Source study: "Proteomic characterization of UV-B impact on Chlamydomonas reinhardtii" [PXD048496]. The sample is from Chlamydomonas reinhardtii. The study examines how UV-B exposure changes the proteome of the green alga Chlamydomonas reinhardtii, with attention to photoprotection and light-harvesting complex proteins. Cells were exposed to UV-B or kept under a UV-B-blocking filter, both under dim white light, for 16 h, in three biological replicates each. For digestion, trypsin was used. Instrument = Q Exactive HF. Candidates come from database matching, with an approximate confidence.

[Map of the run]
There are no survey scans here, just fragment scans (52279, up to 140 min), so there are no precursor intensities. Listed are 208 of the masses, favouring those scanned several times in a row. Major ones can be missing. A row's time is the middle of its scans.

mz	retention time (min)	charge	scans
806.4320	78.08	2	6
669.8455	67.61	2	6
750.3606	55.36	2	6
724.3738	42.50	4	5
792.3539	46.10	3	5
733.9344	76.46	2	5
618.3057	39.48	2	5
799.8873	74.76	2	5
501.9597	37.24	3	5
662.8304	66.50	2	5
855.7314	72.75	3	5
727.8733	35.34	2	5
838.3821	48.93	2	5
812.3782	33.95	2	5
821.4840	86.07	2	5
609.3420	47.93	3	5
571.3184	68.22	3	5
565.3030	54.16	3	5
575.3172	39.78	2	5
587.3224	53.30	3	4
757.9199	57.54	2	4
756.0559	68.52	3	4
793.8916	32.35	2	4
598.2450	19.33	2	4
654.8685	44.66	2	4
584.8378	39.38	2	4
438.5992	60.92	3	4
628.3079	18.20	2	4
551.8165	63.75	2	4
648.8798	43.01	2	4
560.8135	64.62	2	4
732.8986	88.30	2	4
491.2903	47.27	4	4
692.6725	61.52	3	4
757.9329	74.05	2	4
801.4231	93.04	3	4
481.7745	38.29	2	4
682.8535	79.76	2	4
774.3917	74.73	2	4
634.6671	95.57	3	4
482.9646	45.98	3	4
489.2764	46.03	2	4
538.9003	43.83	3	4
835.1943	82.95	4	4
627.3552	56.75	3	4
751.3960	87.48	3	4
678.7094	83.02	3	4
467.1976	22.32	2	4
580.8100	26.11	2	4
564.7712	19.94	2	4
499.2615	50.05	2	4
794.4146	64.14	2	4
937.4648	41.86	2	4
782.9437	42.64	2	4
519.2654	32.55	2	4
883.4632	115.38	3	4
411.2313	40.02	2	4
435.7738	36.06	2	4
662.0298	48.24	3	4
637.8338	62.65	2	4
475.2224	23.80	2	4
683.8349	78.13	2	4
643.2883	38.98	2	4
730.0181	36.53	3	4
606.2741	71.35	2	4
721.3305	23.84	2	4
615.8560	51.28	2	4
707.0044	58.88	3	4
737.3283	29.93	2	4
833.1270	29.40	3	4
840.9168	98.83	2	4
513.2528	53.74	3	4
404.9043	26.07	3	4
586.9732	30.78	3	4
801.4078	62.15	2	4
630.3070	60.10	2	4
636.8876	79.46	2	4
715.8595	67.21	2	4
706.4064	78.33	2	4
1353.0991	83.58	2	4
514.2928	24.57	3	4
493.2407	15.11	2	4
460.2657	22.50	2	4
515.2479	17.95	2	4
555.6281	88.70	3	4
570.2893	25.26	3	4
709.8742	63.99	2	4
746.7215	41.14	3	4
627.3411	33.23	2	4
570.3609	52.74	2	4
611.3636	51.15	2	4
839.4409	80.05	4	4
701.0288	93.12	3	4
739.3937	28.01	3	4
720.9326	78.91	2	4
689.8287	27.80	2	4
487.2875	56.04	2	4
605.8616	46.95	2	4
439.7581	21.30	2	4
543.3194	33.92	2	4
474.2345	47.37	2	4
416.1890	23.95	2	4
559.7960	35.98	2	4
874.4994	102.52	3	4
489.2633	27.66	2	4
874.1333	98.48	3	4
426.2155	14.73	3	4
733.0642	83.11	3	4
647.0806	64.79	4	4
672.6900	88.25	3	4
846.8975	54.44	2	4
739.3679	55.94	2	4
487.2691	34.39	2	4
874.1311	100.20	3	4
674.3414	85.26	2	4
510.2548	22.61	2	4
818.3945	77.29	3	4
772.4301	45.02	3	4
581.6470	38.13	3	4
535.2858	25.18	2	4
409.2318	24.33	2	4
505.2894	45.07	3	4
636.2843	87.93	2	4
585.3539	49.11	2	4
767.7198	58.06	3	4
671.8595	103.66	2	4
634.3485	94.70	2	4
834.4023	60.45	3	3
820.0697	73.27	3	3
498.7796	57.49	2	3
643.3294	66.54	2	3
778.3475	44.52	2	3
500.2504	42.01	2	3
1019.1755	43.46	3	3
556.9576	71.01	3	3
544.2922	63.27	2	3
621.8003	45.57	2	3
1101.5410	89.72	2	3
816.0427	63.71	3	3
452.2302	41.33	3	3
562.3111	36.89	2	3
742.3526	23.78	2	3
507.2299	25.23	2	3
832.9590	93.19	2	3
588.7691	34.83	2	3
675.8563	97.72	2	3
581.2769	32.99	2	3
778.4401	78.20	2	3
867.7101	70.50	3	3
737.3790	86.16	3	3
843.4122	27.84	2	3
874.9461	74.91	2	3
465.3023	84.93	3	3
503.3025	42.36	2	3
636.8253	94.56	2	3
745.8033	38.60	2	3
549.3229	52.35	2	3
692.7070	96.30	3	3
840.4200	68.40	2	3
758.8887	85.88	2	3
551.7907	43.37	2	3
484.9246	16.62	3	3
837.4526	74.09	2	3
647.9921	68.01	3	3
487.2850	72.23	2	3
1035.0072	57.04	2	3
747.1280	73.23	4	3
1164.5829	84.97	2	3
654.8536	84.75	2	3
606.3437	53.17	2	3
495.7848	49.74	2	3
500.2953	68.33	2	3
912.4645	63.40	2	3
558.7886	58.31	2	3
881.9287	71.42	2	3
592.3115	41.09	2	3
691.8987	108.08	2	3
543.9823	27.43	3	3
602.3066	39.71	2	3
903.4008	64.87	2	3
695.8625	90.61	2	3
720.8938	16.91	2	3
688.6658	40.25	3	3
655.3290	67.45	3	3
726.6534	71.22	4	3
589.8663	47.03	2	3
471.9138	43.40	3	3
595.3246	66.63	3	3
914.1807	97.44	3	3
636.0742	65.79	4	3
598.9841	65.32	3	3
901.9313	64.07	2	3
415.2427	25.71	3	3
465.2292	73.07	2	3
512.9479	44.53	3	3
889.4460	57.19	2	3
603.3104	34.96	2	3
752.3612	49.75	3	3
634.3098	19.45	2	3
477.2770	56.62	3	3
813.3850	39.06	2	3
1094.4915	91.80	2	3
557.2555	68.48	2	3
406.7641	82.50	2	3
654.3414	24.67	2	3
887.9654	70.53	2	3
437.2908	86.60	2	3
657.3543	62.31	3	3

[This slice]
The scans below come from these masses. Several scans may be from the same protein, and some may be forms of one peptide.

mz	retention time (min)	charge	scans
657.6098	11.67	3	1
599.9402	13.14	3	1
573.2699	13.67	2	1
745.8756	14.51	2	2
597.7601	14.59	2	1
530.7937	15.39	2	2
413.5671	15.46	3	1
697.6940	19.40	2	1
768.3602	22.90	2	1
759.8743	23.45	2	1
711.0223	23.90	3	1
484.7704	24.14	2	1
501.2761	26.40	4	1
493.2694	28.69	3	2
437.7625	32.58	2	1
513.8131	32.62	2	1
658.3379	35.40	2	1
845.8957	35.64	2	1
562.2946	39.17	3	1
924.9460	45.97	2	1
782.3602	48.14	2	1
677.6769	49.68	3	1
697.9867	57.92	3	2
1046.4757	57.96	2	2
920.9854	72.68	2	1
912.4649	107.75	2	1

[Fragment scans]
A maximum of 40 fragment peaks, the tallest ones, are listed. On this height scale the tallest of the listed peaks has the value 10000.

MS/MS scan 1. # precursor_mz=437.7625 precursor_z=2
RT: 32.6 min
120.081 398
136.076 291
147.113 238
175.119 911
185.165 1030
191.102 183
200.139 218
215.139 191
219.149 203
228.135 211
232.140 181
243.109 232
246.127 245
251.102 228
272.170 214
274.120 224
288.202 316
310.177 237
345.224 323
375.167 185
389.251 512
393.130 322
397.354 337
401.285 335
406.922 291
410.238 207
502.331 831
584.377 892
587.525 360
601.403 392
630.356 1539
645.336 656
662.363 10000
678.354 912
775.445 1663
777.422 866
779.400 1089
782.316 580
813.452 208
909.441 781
Ranked matches:
1. VIC(cam)LTLR - 99%
Marked peaks: 175.12 is y1 +R | 288.20 is y2 +L | 389.25 is y3 +T | 502.33 is y4 +L | 662.36 is y5 +C(cam) | 775.45 is y6 +I | 645.34 is y5-NH3 | 185.17 is a2 | 215.14 is internal LT | 246.13 is internal IC(cam)-CO | 274.12 is internal IC(cam) | 375.17 is internal C(cam)LT

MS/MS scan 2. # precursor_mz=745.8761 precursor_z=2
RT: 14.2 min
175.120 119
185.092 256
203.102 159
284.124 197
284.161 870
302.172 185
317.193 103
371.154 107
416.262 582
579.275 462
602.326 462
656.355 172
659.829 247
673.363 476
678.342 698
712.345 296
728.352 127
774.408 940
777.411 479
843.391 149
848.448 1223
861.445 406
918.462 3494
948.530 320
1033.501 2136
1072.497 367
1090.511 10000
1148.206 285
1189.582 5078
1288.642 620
Ranked matches:
1. TTVVGDGSTAADVAAR - 99%
Marked peaks: 175.12 is y1 +R | 317.19 is y3 +AA | 416.26 is y4 +V | 602.33 is y6 +AD | 673.36 is y7 +A | 774.41 is y8 +T | 861.45 is y9 +S | 918.46 is y10 +G | 1033.50 is y11 +D | 1090.51 is y12 +G | 1189.58 is y13 +V | 1288.64 is y14 +V | 203.10 is b2 +TT | 302.17 is b3 +V | 1072.50 is y12-H2O | 185.09 is b2-H2O | 284.16 is b3-H2O
Another precursor seems to contribute: VAPGESVAVVGSSGSGK, charge 2, m/z 744.39; its peaks: 579.28 is y7 | 678.34 is y8 | 777.41 is y9 | 848.45 is y10

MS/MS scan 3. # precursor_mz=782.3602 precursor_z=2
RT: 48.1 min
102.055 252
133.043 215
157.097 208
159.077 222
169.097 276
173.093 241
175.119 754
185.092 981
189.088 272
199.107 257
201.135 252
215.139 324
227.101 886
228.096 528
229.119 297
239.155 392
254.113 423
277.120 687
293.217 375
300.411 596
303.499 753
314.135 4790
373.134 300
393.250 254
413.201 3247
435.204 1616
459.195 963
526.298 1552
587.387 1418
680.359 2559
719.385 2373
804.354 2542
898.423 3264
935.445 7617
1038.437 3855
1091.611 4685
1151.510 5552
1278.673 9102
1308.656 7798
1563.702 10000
Ranked matches:
1. (fo)-GVEVLTAAC(cam)EAC(cam)QK - 40%
2. anything else - 60%
Marked peaks: 435.20 is y3 +C(cam)QK | 1038.44 is y9 | 1151.51 is y10 +L | 185.09 is b2 +(fo)-GV | 314.14 is b3 +E | 413.20 is b4 +V | 680.36 is b7-H2O | 157.10 is a2 | 102.06 is E immonium | 133.04 is C(cam) immonium

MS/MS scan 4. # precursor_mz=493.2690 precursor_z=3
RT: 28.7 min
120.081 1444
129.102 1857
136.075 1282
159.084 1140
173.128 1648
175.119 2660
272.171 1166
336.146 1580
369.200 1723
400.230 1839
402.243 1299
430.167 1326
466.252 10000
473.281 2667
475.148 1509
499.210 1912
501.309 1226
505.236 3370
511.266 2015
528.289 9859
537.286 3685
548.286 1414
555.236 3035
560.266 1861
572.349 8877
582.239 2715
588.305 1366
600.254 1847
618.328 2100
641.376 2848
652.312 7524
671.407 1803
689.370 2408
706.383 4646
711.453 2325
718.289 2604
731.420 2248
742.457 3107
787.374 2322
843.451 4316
Ranked matches:
1. SLPHSLAMIQQPR - 99%
Marked peaks: 175.12 is y1 +R | 272.17 is y2 +P | 400.23 is y3 +Q | 528.29 is y4 +Q | 641.38 is y5 +I | 843.45 is y7 +AM | 706.38 is b7 | 511.27 is y4-NH3 | 173.13 is a2

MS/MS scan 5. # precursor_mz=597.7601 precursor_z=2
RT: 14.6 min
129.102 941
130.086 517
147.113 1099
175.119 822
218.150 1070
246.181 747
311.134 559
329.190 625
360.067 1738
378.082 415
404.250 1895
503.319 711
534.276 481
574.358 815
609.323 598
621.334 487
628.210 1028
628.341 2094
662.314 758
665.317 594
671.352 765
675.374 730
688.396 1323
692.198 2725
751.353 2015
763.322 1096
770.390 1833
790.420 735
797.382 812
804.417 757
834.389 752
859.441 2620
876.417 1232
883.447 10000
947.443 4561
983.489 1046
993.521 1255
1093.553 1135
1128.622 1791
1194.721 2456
Ranked matches:
1. C(pyrocam)SM(ox)ENAVSVAK - 75%
2. anything else - 25%
Marked peaks: 147.11 is y1 +K | 218.15 is y2 +A | 404.25 is y4 +SV | 503.32 is y5 +V | 574.36 is y6 +A | 688.40 is y7 +N | 378.08 is b3 +C(pyrocam)SM(ox) | 692.20 is b6 +ENA | 129.10 is y1-H2O | 130.09 is y1-NH3 | 947.44 is y9-NH3 | 360.07 is b3-H2O

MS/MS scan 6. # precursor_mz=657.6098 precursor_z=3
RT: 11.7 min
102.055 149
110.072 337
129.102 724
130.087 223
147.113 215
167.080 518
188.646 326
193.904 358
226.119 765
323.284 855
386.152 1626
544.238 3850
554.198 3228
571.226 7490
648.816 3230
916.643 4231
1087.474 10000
Ranked matches:
1. PQC(cam)ANPSEPC(cam)C(cam)SADLHK - 90%
Marked peaks: 147.11 is y1 +K | 1087.47 is y9 | 544.24 is y9++ | 226.12 is b2 +PQ | 386.15 is b3 +C(cam) | 571.23 is b5 +AN | 129.10 is y1-H2O | 130.09 is y1-NH3 | 554.20 is b5-NH3 | 102.06 is E immonium | 110.07 is H immonium

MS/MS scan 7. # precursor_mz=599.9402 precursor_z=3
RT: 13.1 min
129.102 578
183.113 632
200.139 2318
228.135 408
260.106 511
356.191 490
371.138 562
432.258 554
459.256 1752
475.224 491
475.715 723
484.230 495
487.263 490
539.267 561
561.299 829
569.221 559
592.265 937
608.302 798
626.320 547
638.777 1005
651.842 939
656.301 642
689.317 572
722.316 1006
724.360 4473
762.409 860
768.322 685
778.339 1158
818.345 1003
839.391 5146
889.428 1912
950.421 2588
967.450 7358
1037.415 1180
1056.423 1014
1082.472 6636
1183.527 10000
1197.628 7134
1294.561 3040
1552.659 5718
Ranked matches:
1. NLQMQTDQDYEREK - 99%
Marked peaks: 432.26 is y3 +REK | 561.30 is y4 +E | 724.36 is y5 +Y | 839.39 is y6 +D | 967.45 is y7 +Q | 484.23 is y7++ | 1082.47 is y8 +D | 1183.53 is y9 +T | 592.27 is y9++ | 656.30 is y10++ +Q | 228.14 is b2 +NL | 356.19 is b3 +Q | 129.10 is y1-H2O | 950.42 is y7-NH3 | 475.22 is y7-H2O++ | 475.72 is y7-NH3++ | 1294.56 is y10-NH3 | 1552.66 is y12-H2O | 200.14 is a2 | 260.11 is internal QM

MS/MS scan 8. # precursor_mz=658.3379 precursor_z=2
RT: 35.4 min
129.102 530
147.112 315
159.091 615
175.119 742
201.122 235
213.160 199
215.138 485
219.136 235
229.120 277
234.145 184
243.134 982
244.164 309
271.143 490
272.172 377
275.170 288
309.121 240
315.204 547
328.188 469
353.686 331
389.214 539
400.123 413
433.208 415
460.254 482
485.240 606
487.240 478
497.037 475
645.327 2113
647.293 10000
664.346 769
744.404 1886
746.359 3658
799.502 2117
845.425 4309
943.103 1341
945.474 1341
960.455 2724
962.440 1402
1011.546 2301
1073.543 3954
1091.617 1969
Ranked matches:
1. LELDVVPTC(cam)NR - 99%
Marked peaks: 175.12 is y1 +R | 647.29 is y5 | 746.36 is y6 +V | 845.43 is y7 +V | 960.46 is y8 +D | 1073.54 is y9 +L | 243.13 is b2 +LE | 215.14 is a2 | 201.12 is internal LD-CO | 229.12 is internal LD | 328.19 is internal LDV

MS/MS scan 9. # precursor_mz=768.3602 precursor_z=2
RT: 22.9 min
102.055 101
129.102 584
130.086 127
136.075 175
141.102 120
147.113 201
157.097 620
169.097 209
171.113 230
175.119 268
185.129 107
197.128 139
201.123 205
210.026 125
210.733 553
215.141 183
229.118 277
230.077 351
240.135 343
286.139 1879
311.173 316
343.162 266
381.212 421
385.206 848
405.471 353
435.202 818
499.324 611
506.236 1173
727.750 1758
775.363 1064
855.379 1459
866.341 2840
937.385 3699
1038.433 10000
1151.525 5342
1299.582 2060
Ranked matches:
1. GVEVLTAAC(cam)EAC(cam)QK - 99%
Marked peaks: 147.11 is y1 +K | 435.20 is y3 +C(cam)Q | 506.24 is y4 +A | 866.34 is y7 +AC(cam)E | 937.39 is y8 +A | 1038.43 is y9 +T | 1151.53 is y10 +L | 157.10 is b2 +GV | 286.14 is b3 +E | 385.21 is b4 +V | 130.09 is y1-NH3 | 129.10 is a2 | 197.13 is internal LT-H2O | 201.12 is internal VE-CO | 215.14 is internal LT | 229.12 is internal VE | 102.06 is E immonium

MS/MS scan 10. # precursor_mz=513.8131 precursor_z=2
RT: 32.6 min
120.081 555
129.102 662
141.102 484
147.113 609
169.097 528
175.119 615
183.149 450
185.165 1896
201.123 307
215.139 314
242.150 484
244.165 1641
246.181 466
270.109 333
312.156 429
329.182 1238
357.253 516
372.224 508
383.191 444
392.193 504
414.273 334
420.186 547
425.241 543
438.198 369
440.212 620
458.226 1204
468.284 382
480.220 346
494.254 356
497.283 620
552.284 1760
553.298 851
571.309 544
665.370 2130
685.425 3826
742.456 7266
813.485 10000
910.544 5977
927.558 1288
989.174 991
Ranked matches:
1. VLESIQIPK - 98%
Marked peaks: 147.11 is y1 +K | 244.17 is y2 +P | 357.25 is y3 +I | 685.43 is y6 +SIQ | 927.56 is y8 +LE | 129.10 is y1-H2O | 468.28 is y4-NH3 | 185.17 is a2

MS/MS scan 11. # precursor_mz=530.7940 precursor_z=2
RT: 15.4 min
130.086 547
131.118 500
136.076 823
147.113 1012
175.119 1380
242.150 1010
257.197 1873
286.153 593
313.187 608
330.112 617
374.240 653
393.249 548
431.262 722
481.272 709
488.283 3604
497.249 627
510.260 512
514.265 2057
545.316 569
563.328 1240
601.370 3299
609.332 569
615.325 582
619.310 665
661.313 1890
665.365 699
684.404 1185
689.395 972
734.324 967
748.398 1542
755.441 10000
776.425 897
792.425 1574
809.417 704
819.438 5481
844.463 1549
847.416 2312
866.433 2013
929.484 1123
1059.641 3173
Ranked matches:
1. LQAM(ox)IGGGGLK - 99%
Marked peaks: 147.11 is y1 +K | 374.24 is y4 +GGL | 431.26 is y5 +G | 488.28 is y6 +G | 601.37 is y7 +I | 748.40 is y8 +M(ox) | 819.44 is y9 +A | 242.15 is b2 +LQ | 313.19 is b3 +A | 130.09 is y1-NH3 | 684.40 is y8-CH4SO | 755.44 is y9-CH4SO

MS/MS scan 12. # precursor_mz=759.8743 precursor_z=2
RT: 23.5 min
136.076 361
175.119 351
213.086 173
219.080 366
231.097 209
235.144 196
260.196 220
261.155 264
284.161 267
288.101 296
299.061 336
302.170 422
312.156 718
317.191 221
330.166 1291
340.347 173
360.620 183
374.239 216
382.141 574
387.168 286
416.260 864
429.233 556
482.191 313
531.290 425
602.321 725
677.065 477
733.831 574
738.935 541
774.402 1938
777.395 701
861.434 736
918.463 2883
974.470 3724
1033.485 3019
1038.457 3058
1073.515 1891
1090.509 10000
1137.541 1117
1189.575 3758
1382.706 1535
Compared with scan 2, the neutral mass is about 28.00 Da heavier. Recurring here: scan 2's y4, y6, y8, y9, y10, y11, y12 and y13. Moved by the same mass: that scan's b2 to 231.10, b3 to 330.17.
Ranked matches:
1. (fo)-TTVVGDGSTAADVAAR - 85%
2. anything else - 15%
Marked peaks: 175.12 is y1 +R | 317.19 is y3 +AA | 416.26 is y4 +V | 531.29 is y5 +D | 602.32 is y6 +A | 774.40 is y8 +TA | 861.43 is y9 +S | 918.46 is y10 +G | 1033.49 is y11 +D | 1090.51 is y12 +G | 1189.58 is y13 +V | 231.10 is b2 +(fo)-TT | 330.17 is b3 +V | 429.23 is b4 +V | 213.09 is b2-H2O | 312.16 is b3-H2O | 302.17 is a3

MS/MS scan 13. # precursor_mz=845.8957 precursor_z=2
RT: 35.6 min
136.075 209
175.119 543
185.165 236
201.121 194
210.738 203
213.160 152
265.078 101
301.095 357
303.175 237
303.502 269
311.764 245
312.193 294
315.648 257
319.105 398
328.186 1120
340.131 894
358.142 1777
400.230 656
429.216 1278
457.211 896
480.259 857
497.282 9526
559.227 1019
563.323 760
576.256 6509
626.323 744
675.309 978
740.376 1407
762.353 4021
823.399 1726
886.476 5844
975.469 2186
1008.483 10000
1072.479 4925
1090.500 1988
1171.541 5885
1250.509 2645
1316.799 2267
Ranked matches:
1. LVDLC(cam)DNVSVPGSC(cam)R - 99%
Marked peaks: 175.12 is y1 +R | 576.26 is y5 | 762.35 is y7 +SV | 975.47 is y9 +NV | 1090.50 is y10 +D | 213.16 is b2 +LV | 328.19 is b3 +D | 559.23 is y5-NH3 | 1072.48 is y10-H2O | 185.17 is a2

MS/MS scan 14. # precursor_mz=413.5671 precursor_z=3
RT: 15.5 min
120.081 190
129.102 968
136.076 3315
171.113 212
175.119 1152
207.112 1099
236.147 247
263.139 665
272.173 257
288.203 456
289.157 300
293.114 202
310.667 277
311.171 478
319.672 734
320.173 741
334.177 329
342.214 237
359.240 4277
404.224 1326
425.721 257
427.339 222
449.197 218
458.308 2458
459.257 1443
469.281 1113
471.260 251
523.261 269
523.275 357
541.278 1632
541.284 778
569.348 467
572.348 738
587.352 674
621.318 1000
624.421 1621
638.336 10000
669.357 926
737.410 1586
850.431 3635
Ranked matches: no reliable match

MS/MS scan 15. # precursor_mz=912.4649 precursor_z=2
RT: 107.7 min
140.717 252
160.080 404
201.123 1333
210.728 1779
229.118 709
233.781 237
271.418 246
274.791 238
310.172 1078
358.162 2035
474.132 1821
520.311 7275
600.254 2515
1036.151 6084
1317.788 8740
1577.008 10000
Ranked matches:
1. DLEALYDNIAWPLYK - 90%
Marked peaks: 310.17 is y2 +YK | 520.31 is y4 +PL | 229.12 is b2 +DL | 358.16 is b3 +E | 201.12 is a2

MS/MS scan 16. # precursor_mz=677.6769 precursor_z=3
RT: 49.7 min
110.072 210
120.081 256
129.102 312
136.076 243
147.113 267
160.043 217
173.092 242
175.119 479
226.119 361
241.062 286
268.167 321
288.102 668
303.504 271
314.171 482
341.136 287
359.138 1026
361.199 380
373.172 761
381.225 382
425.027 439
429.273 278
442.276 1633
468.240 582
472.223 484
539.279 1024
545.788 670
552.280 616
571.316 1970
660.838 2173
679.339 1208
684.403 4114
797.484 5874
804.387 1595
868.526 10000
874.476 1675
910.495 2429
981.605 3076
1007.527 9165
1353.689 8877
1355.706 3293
Ranked matches: unidentified

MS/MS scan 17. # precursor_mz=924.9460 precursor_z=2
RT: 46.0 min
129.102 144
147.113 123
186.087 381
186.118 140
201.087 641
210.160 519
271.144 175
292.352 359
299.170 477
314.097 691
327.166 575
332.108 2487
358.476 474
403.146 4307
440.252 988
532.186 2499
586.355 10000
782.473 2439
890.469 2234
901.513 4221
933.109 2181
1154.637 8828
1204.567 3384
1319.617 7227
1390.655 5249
Ranked matches:
1. (fo)-SSEAEYGVDTPVPASALK - 40%
2. anything else - 60%
Marked peaks: 147.11 is y1 +K | 586.36 is y6 | 782.47 is y8 +PV | 1154.64 is y12 | 332.11 is b3 +(fo)-SSE | 403.15 is b4 +A | 532.19 is b5 +E | 129.10 is y1-H2O | 314.10 is b3-H2O | 201.09 is internal EA | 327.17 is internal PASA | 440.25 is internal PASAL

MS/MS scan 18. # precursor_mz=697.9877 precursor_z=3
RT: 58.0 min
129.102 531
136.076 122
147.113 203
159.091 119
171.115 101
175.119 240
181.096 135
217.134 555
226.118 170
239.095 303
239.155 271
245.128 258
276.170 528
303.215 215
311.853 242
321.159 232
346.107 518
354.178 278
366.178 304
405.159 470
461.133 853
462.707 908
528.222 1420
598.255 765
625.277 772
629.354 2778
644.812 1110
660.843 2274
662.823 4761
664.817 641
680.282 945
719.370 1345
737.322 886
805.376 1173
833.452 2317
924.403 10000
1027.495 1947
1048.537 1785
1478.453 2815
Ranked matches:
1. AGPAC(cam)APPTTPFPFC(cam)VC(cam)NK - 90%
Marked peaks: 147.11 is y1 +K | 680.28 is y5 | 924.40 is y7 +PF | 462.71 is y7++ | 226.12 is b3 +AGP | 528.22 is b6 +AC(cam)A | 625.28 is b7 +P | 129.10 is y1-H2O | 805.38 is b9-H2O | 405.16 is internal PFC(cam)

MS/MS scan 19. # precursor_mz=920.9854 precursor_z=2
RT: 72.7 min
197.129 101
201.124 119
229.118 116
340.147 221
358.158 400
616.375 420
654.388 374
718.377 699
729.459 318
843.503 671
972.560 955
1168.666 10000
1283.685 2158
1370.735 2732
Ranked matches:
1. EVELSDPVENIGATLVR - 99%
Marked peaks: 616.38 is y6 | 729.46 is y7 +I | 843.50 is y8 +N | 972.56 is y9 +E | 1168.67 is y11 +PV | 1283.69 is y12 +D | 1370.74 is y13 +S | 229.12 is b2 +EV | 358.16 is b3 +E | 340.15 is b3-H2O | 201.12 is a2 | 197.13 is internal PV

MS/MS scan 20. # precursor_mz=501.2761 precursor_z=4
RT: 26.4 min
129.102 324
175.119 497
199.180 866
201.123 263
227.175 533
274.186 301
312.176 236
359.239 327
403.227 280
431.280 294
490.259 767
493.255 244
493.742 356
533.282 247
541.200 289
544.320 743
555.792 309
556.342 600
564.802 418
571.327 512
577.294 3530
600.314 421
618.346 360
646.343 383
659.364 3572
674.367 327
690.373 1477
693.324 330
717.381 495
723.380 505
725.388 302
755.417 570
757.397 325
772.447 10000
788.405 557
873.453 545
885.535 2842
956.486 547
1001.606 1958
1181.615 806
Ranked matches:
1. KLEEEKGAAATALLSSEVR - 99%
Marked peaks: 175.12 is y1 +R | 274.19 is y2 +V | 403.23 is y3 +E | 490.26 is y4 +S | 577.29 is y5 +S | 690.37 is y6 +L | 757.40 is b6 | 956.49 is b9 +GAA | 564.80 is b11++ +AT | 600.31 is b12++ +A | 555.79 is b11-H2O++ | 1181.62 is b12-H2O

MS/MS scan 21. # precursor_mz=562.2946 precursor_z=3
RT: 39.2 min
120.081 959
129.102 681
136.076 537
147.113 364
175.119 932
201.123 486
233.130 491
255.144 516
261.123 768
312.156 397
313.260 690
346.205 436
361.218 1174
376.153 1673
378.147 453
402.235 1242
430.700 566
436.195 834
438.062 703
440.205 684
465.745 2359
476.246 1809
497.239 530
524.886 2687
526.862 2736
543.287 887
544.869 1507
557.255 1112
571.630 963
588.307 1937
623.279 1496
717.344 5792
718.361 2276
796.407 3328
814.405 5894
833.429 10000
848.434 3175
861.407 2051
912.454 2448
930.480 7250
Ranked matches:
1. AAVEEGVVPGGGC(cam)TLLR - 90%
Marked peaks: 175.12 is y1 +R | 833.43 is y8 | 930.48 is y9 +P | 465.75 is y9++ | 557.26 is b6

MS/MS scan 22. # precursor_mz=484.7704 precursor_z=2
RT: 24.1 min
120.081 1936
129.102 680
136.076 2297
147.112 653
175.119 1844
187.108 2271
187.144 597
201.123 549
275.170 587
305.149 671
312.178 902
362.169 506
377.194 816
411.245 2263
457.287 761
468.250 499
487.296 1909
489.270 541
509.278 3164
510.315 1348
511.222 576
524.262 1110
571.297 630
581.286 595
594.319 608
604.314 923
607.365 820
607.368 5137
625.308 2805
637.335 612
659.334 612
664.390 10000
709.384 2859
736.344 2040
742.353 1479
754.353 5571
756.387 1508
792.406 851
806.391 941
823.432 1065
Ranked matches:
1. (fo)-IYGPVVHR - 85%
2. anything else - 15%
Marked peaks: 175.12 is y1 +R | 312.18 is y2 +H | 411.25 is y3 +V | 510.32 is y4 +V | 607.37 is y5 +P | 664.39 is y6 +G | 305.15 is b2 +(fo)-IY | 362.17 is b3 +G | 136.08 is Y immonium

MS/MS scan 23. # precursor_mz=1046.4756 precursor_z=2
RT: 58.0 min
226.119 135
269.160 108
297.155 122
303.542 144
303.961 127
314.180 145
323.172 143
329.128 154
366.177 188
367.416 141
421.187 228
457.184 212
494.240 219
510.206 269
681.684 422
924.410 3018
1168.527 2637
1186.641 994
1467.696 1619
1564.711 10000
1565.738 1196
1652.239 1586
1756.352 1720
Ranked matches:
1. AGPAC(cam)APPTTPFPFC(cam)VC(cam)NK - 90%
Marked peaks: 421.19 is y3 +C(cam)NK | 1467.70 is y12 | 1564.71 is y13 +P | 226.12 is b3 +AGP | 297.16 is b4 +A | 457.18 is b5 +C(cam) | 924.41 is b10 | 1168.53 is b12 +PF | 510.21 is b6-H2O | 269.16 is a4 | 329.13 is internal PAC(cam)

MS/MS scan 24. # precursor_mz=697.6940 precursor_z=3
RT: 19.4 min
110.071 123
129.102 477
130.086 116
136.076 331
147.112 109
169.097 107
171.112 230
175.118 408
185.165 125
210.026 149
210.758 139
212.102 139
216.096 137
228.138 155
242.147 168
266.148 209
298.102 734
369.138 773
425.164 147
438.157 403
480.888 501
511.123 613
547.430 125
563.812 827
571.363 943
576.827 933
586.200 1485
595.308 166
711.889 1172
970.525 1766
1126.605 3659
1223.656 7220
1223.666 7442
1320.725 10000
Ranked matches:
1. (pyro)-QGEASTITPPPSNEKPTVVR - 90%
Marked peaks: 175.12 is y1 +R | 1126.61 is y10 | 563.81 is y10++ | 1223.67 is y11 +P | 1320.73 is y12 +P | 298.10 is b3 +(pyro)-QGE | 369.14 is b4 +A | 438.16 is b5-H2O

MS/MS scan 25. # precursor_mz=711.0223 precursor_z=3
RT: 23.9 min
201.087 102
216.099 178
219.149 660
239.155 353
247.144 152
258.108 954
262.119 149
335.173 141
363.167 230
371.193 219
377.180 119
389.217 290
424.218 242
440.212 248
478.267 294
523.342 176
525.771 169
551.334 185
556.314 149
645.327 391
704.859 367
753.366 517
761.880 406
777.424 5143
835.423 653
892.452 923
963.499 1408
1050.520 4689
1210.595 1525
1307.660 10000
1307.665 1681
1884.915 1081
Ranked matches:
1. VFSGAFNTPSSTTAREPYAK - 90%
Marked peaks: 478.27 is y4 | 1307.66 is y12 | 704.86 is y13++ +T | 761.88 is y14++ +N | 1884.92 is y18 | 247.14 is b2 +VF | 645.33 is y12-H2O++ | 753.37 is y14-NH3++ | 219.15 is a2 | 216.10 is internal NT | 262.12 is internal FN | 363.17 is internal FNT

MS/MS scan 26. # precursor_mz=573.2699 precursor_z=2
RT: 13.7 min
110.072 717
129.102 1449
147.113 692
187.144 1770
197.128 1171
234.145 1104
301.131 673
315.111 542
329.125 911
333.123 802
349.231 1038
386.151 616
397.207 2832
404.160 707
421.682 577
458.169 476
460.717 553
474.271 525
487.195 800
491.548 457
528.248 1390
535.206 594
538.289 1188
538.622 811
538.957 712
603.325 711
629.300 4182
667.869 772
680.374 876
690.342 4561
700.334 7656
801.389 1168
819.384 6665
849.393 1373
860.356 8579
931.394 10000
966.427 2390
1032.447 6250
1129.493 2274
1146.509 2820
Ranked matches:
1. ITAC(cam)ATMYSK - 99%
Marked peaks: 147.11 is y1 +K | 234.15 is y2 +S | 397.21 is y3 +Y | 528.25 is y4 +M | 629.30 is y5 +T | 700.33 is y6 +A | 860.36 is y7 +C(cam) | 931.39 is y8 +A | 1032.45 is y9 +T | 129.10 is y1-H2O | 421.68 is y7-H2O++ | 197.13 is b2-H2O | 187.14 is a2 | 315.11 is internal TAC(cam)-H2O | 333.12 is internal TAC(cam) | 404.16 is internal TAC(cam)A

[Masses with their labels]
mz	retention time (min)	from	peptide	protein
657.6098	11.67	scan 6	PQC(cam)ANPSEPC(cam)C(cam)SADLHK	Pherophorin domain-containing protein (A0A2K3DT03)
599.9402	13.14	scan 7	NLQMQTDQDYEREK	Uncharacterized protein (A0A2K3CRS9)
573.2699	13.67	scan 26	ITAC(cam)ATMYSK	Pherophorin domain-containing protein (A0A2K3DT03)
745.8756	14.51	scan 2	TTVVGDGSTAADVAAR	Uncharacterized protein (A0A2K3CRS9)
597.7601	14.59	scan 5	C(pyrocam)SM(ox)ENAVSVAK (uncertain)	Uncharacterized protein (A0A2K3CRS9), if the peptide is right
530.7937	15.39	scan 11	LQAM(ox)IGGGGLK	Mitochondrial carrier protein (A0A2K3DQ02)
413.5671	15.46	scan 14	unlabelled	-
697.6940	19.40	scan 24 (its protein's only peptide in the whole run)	(pyro)-QGEASTITPPPSNEKPTVVR	Uncharacterized protein (A8JFD6) (rests on one peptide)
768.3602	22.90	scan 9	GVEVLTAAC(cam)EAC(cam)QK	S1 motif domain-containing protein (A0A2K3D261)
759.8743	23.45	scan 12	(fo)-TTVVGDGSTAADVAAR	Uncharacterized protein (A0A2K3CRS9)
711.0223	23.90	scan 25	VFSGAFNTPSSTTAREPYAK	Mitochondrial NADH:ubiquinone oxidoreductase 23 kDa subunit (Q6QAY4)
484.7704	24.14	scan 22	(fo)-IYGPVVHR	Mitochondrial NADH:ubiquinone oxidoreductase 23 kDa subunit (Q6QAY4)
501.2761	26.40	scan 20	KLEEEKGAAATALLSSEVR	S1 motif domain-containing protein (A0A2K3D261)
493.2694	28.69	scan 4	SLPHSLAMIQQPR	ATP-dependent Clp protease proteolytic subunit (A8IH07)
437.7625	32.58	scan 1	VIC(cam)LTLR	Pherophorin domain-containing protein (A0A2K3CPL3)
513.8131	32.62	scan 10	VLESIQIPK	ARID domain-containing protein (A0A2K3D2T6)
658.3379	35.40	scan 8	LELDVVPTC(cam)NR	Pherophorin domain-containing protein (A0A2K3CPL3)
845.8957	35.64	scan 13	LVDLC(cam)DNVSVPGSC(cam)R	Pherophorin domain-containing protein (A0A2K3CPL3)
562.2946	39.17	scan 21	AAVEEGVVPGGGC(cam)TLLR	Uncharacterized protein (A0A2K3CRS9)
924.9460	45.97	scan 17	(fo)-SSEAEYGVDTPVPASALK (only a guess)	Mitochondrial NADH:ubiquinone oxidoreductase 23 kDa subunit (Q6QAY4), if the peptide is right
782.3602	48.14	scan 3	(fo)-GVEVLTAAC(cam)EAC(cam)QK (only a guess)	S1 motif domain-containing protein (A0A2K3D261), if the peptide is right
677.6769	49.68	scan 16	unlabelled	-
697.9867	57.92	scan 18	AGPAC(cam)APPTTPFPFC(cam)VC(cam)NK	Pherophorin domain-containing protein (A0A2K3DT03)
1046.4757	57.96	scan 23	AGPAC(cam)APPTTPFPFC(cam)VC(cam)NK	Pherophorin domain-containing protein (A0A2K3DT03)
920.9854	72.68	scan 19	EVELSDPVENIGATLVR	Uncharacterized protein (A0A2K3CRS9)
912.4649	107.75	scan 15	DLEALYDNIAWPLYK	S1 motif domain-containing protein (A0A2K3D261)

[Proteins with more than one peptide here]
- Scans 1, 8 and 13: 3 peptides of Pherophorin domain-containing protein (CHLRE_17g710300v5, A0A2K3CPL3). These scans cover residues 113-123, 182-196 and 637-643 of its 763 residues.
- Scans 2, 7, 12, 19 and 21: 4 peptides of Uncharacterized protein (CHLRE_17g741450v5, A0A2K3CRS9). These scans cover residues 89-105, 360-375, 381-394 and 435-451 of its 581 residues. Scan 5 may belong here too.
- Scans 6, 18, 23 and 26: 3 peptides of Pherophorin domain-containing protein (CHLRE_05g238650v5, A0A2K3DT03). These scans cover residues 76-92, 338-347 and 398-416 of its 558 residues.
- Scans 9, 15 and 20: 3 peptides of S1 motif domain-containing protein (CHLRE_12g490000v5, A0A2K3D261). These scans cover residues 123-137, 160-178 and 252-265 of its 333 residues. Scan 3 may belong here too.
- Scans 22 and 25: 2 peptides of Mitochondrial NADH:ubiquinone oxidoreductase 23 kDa subunit (CHLRE_14g617826v5, Q6QAY4). These scans cover residues 2-21 and 180-187 of its 219 residues. Scan 17 may belong here too.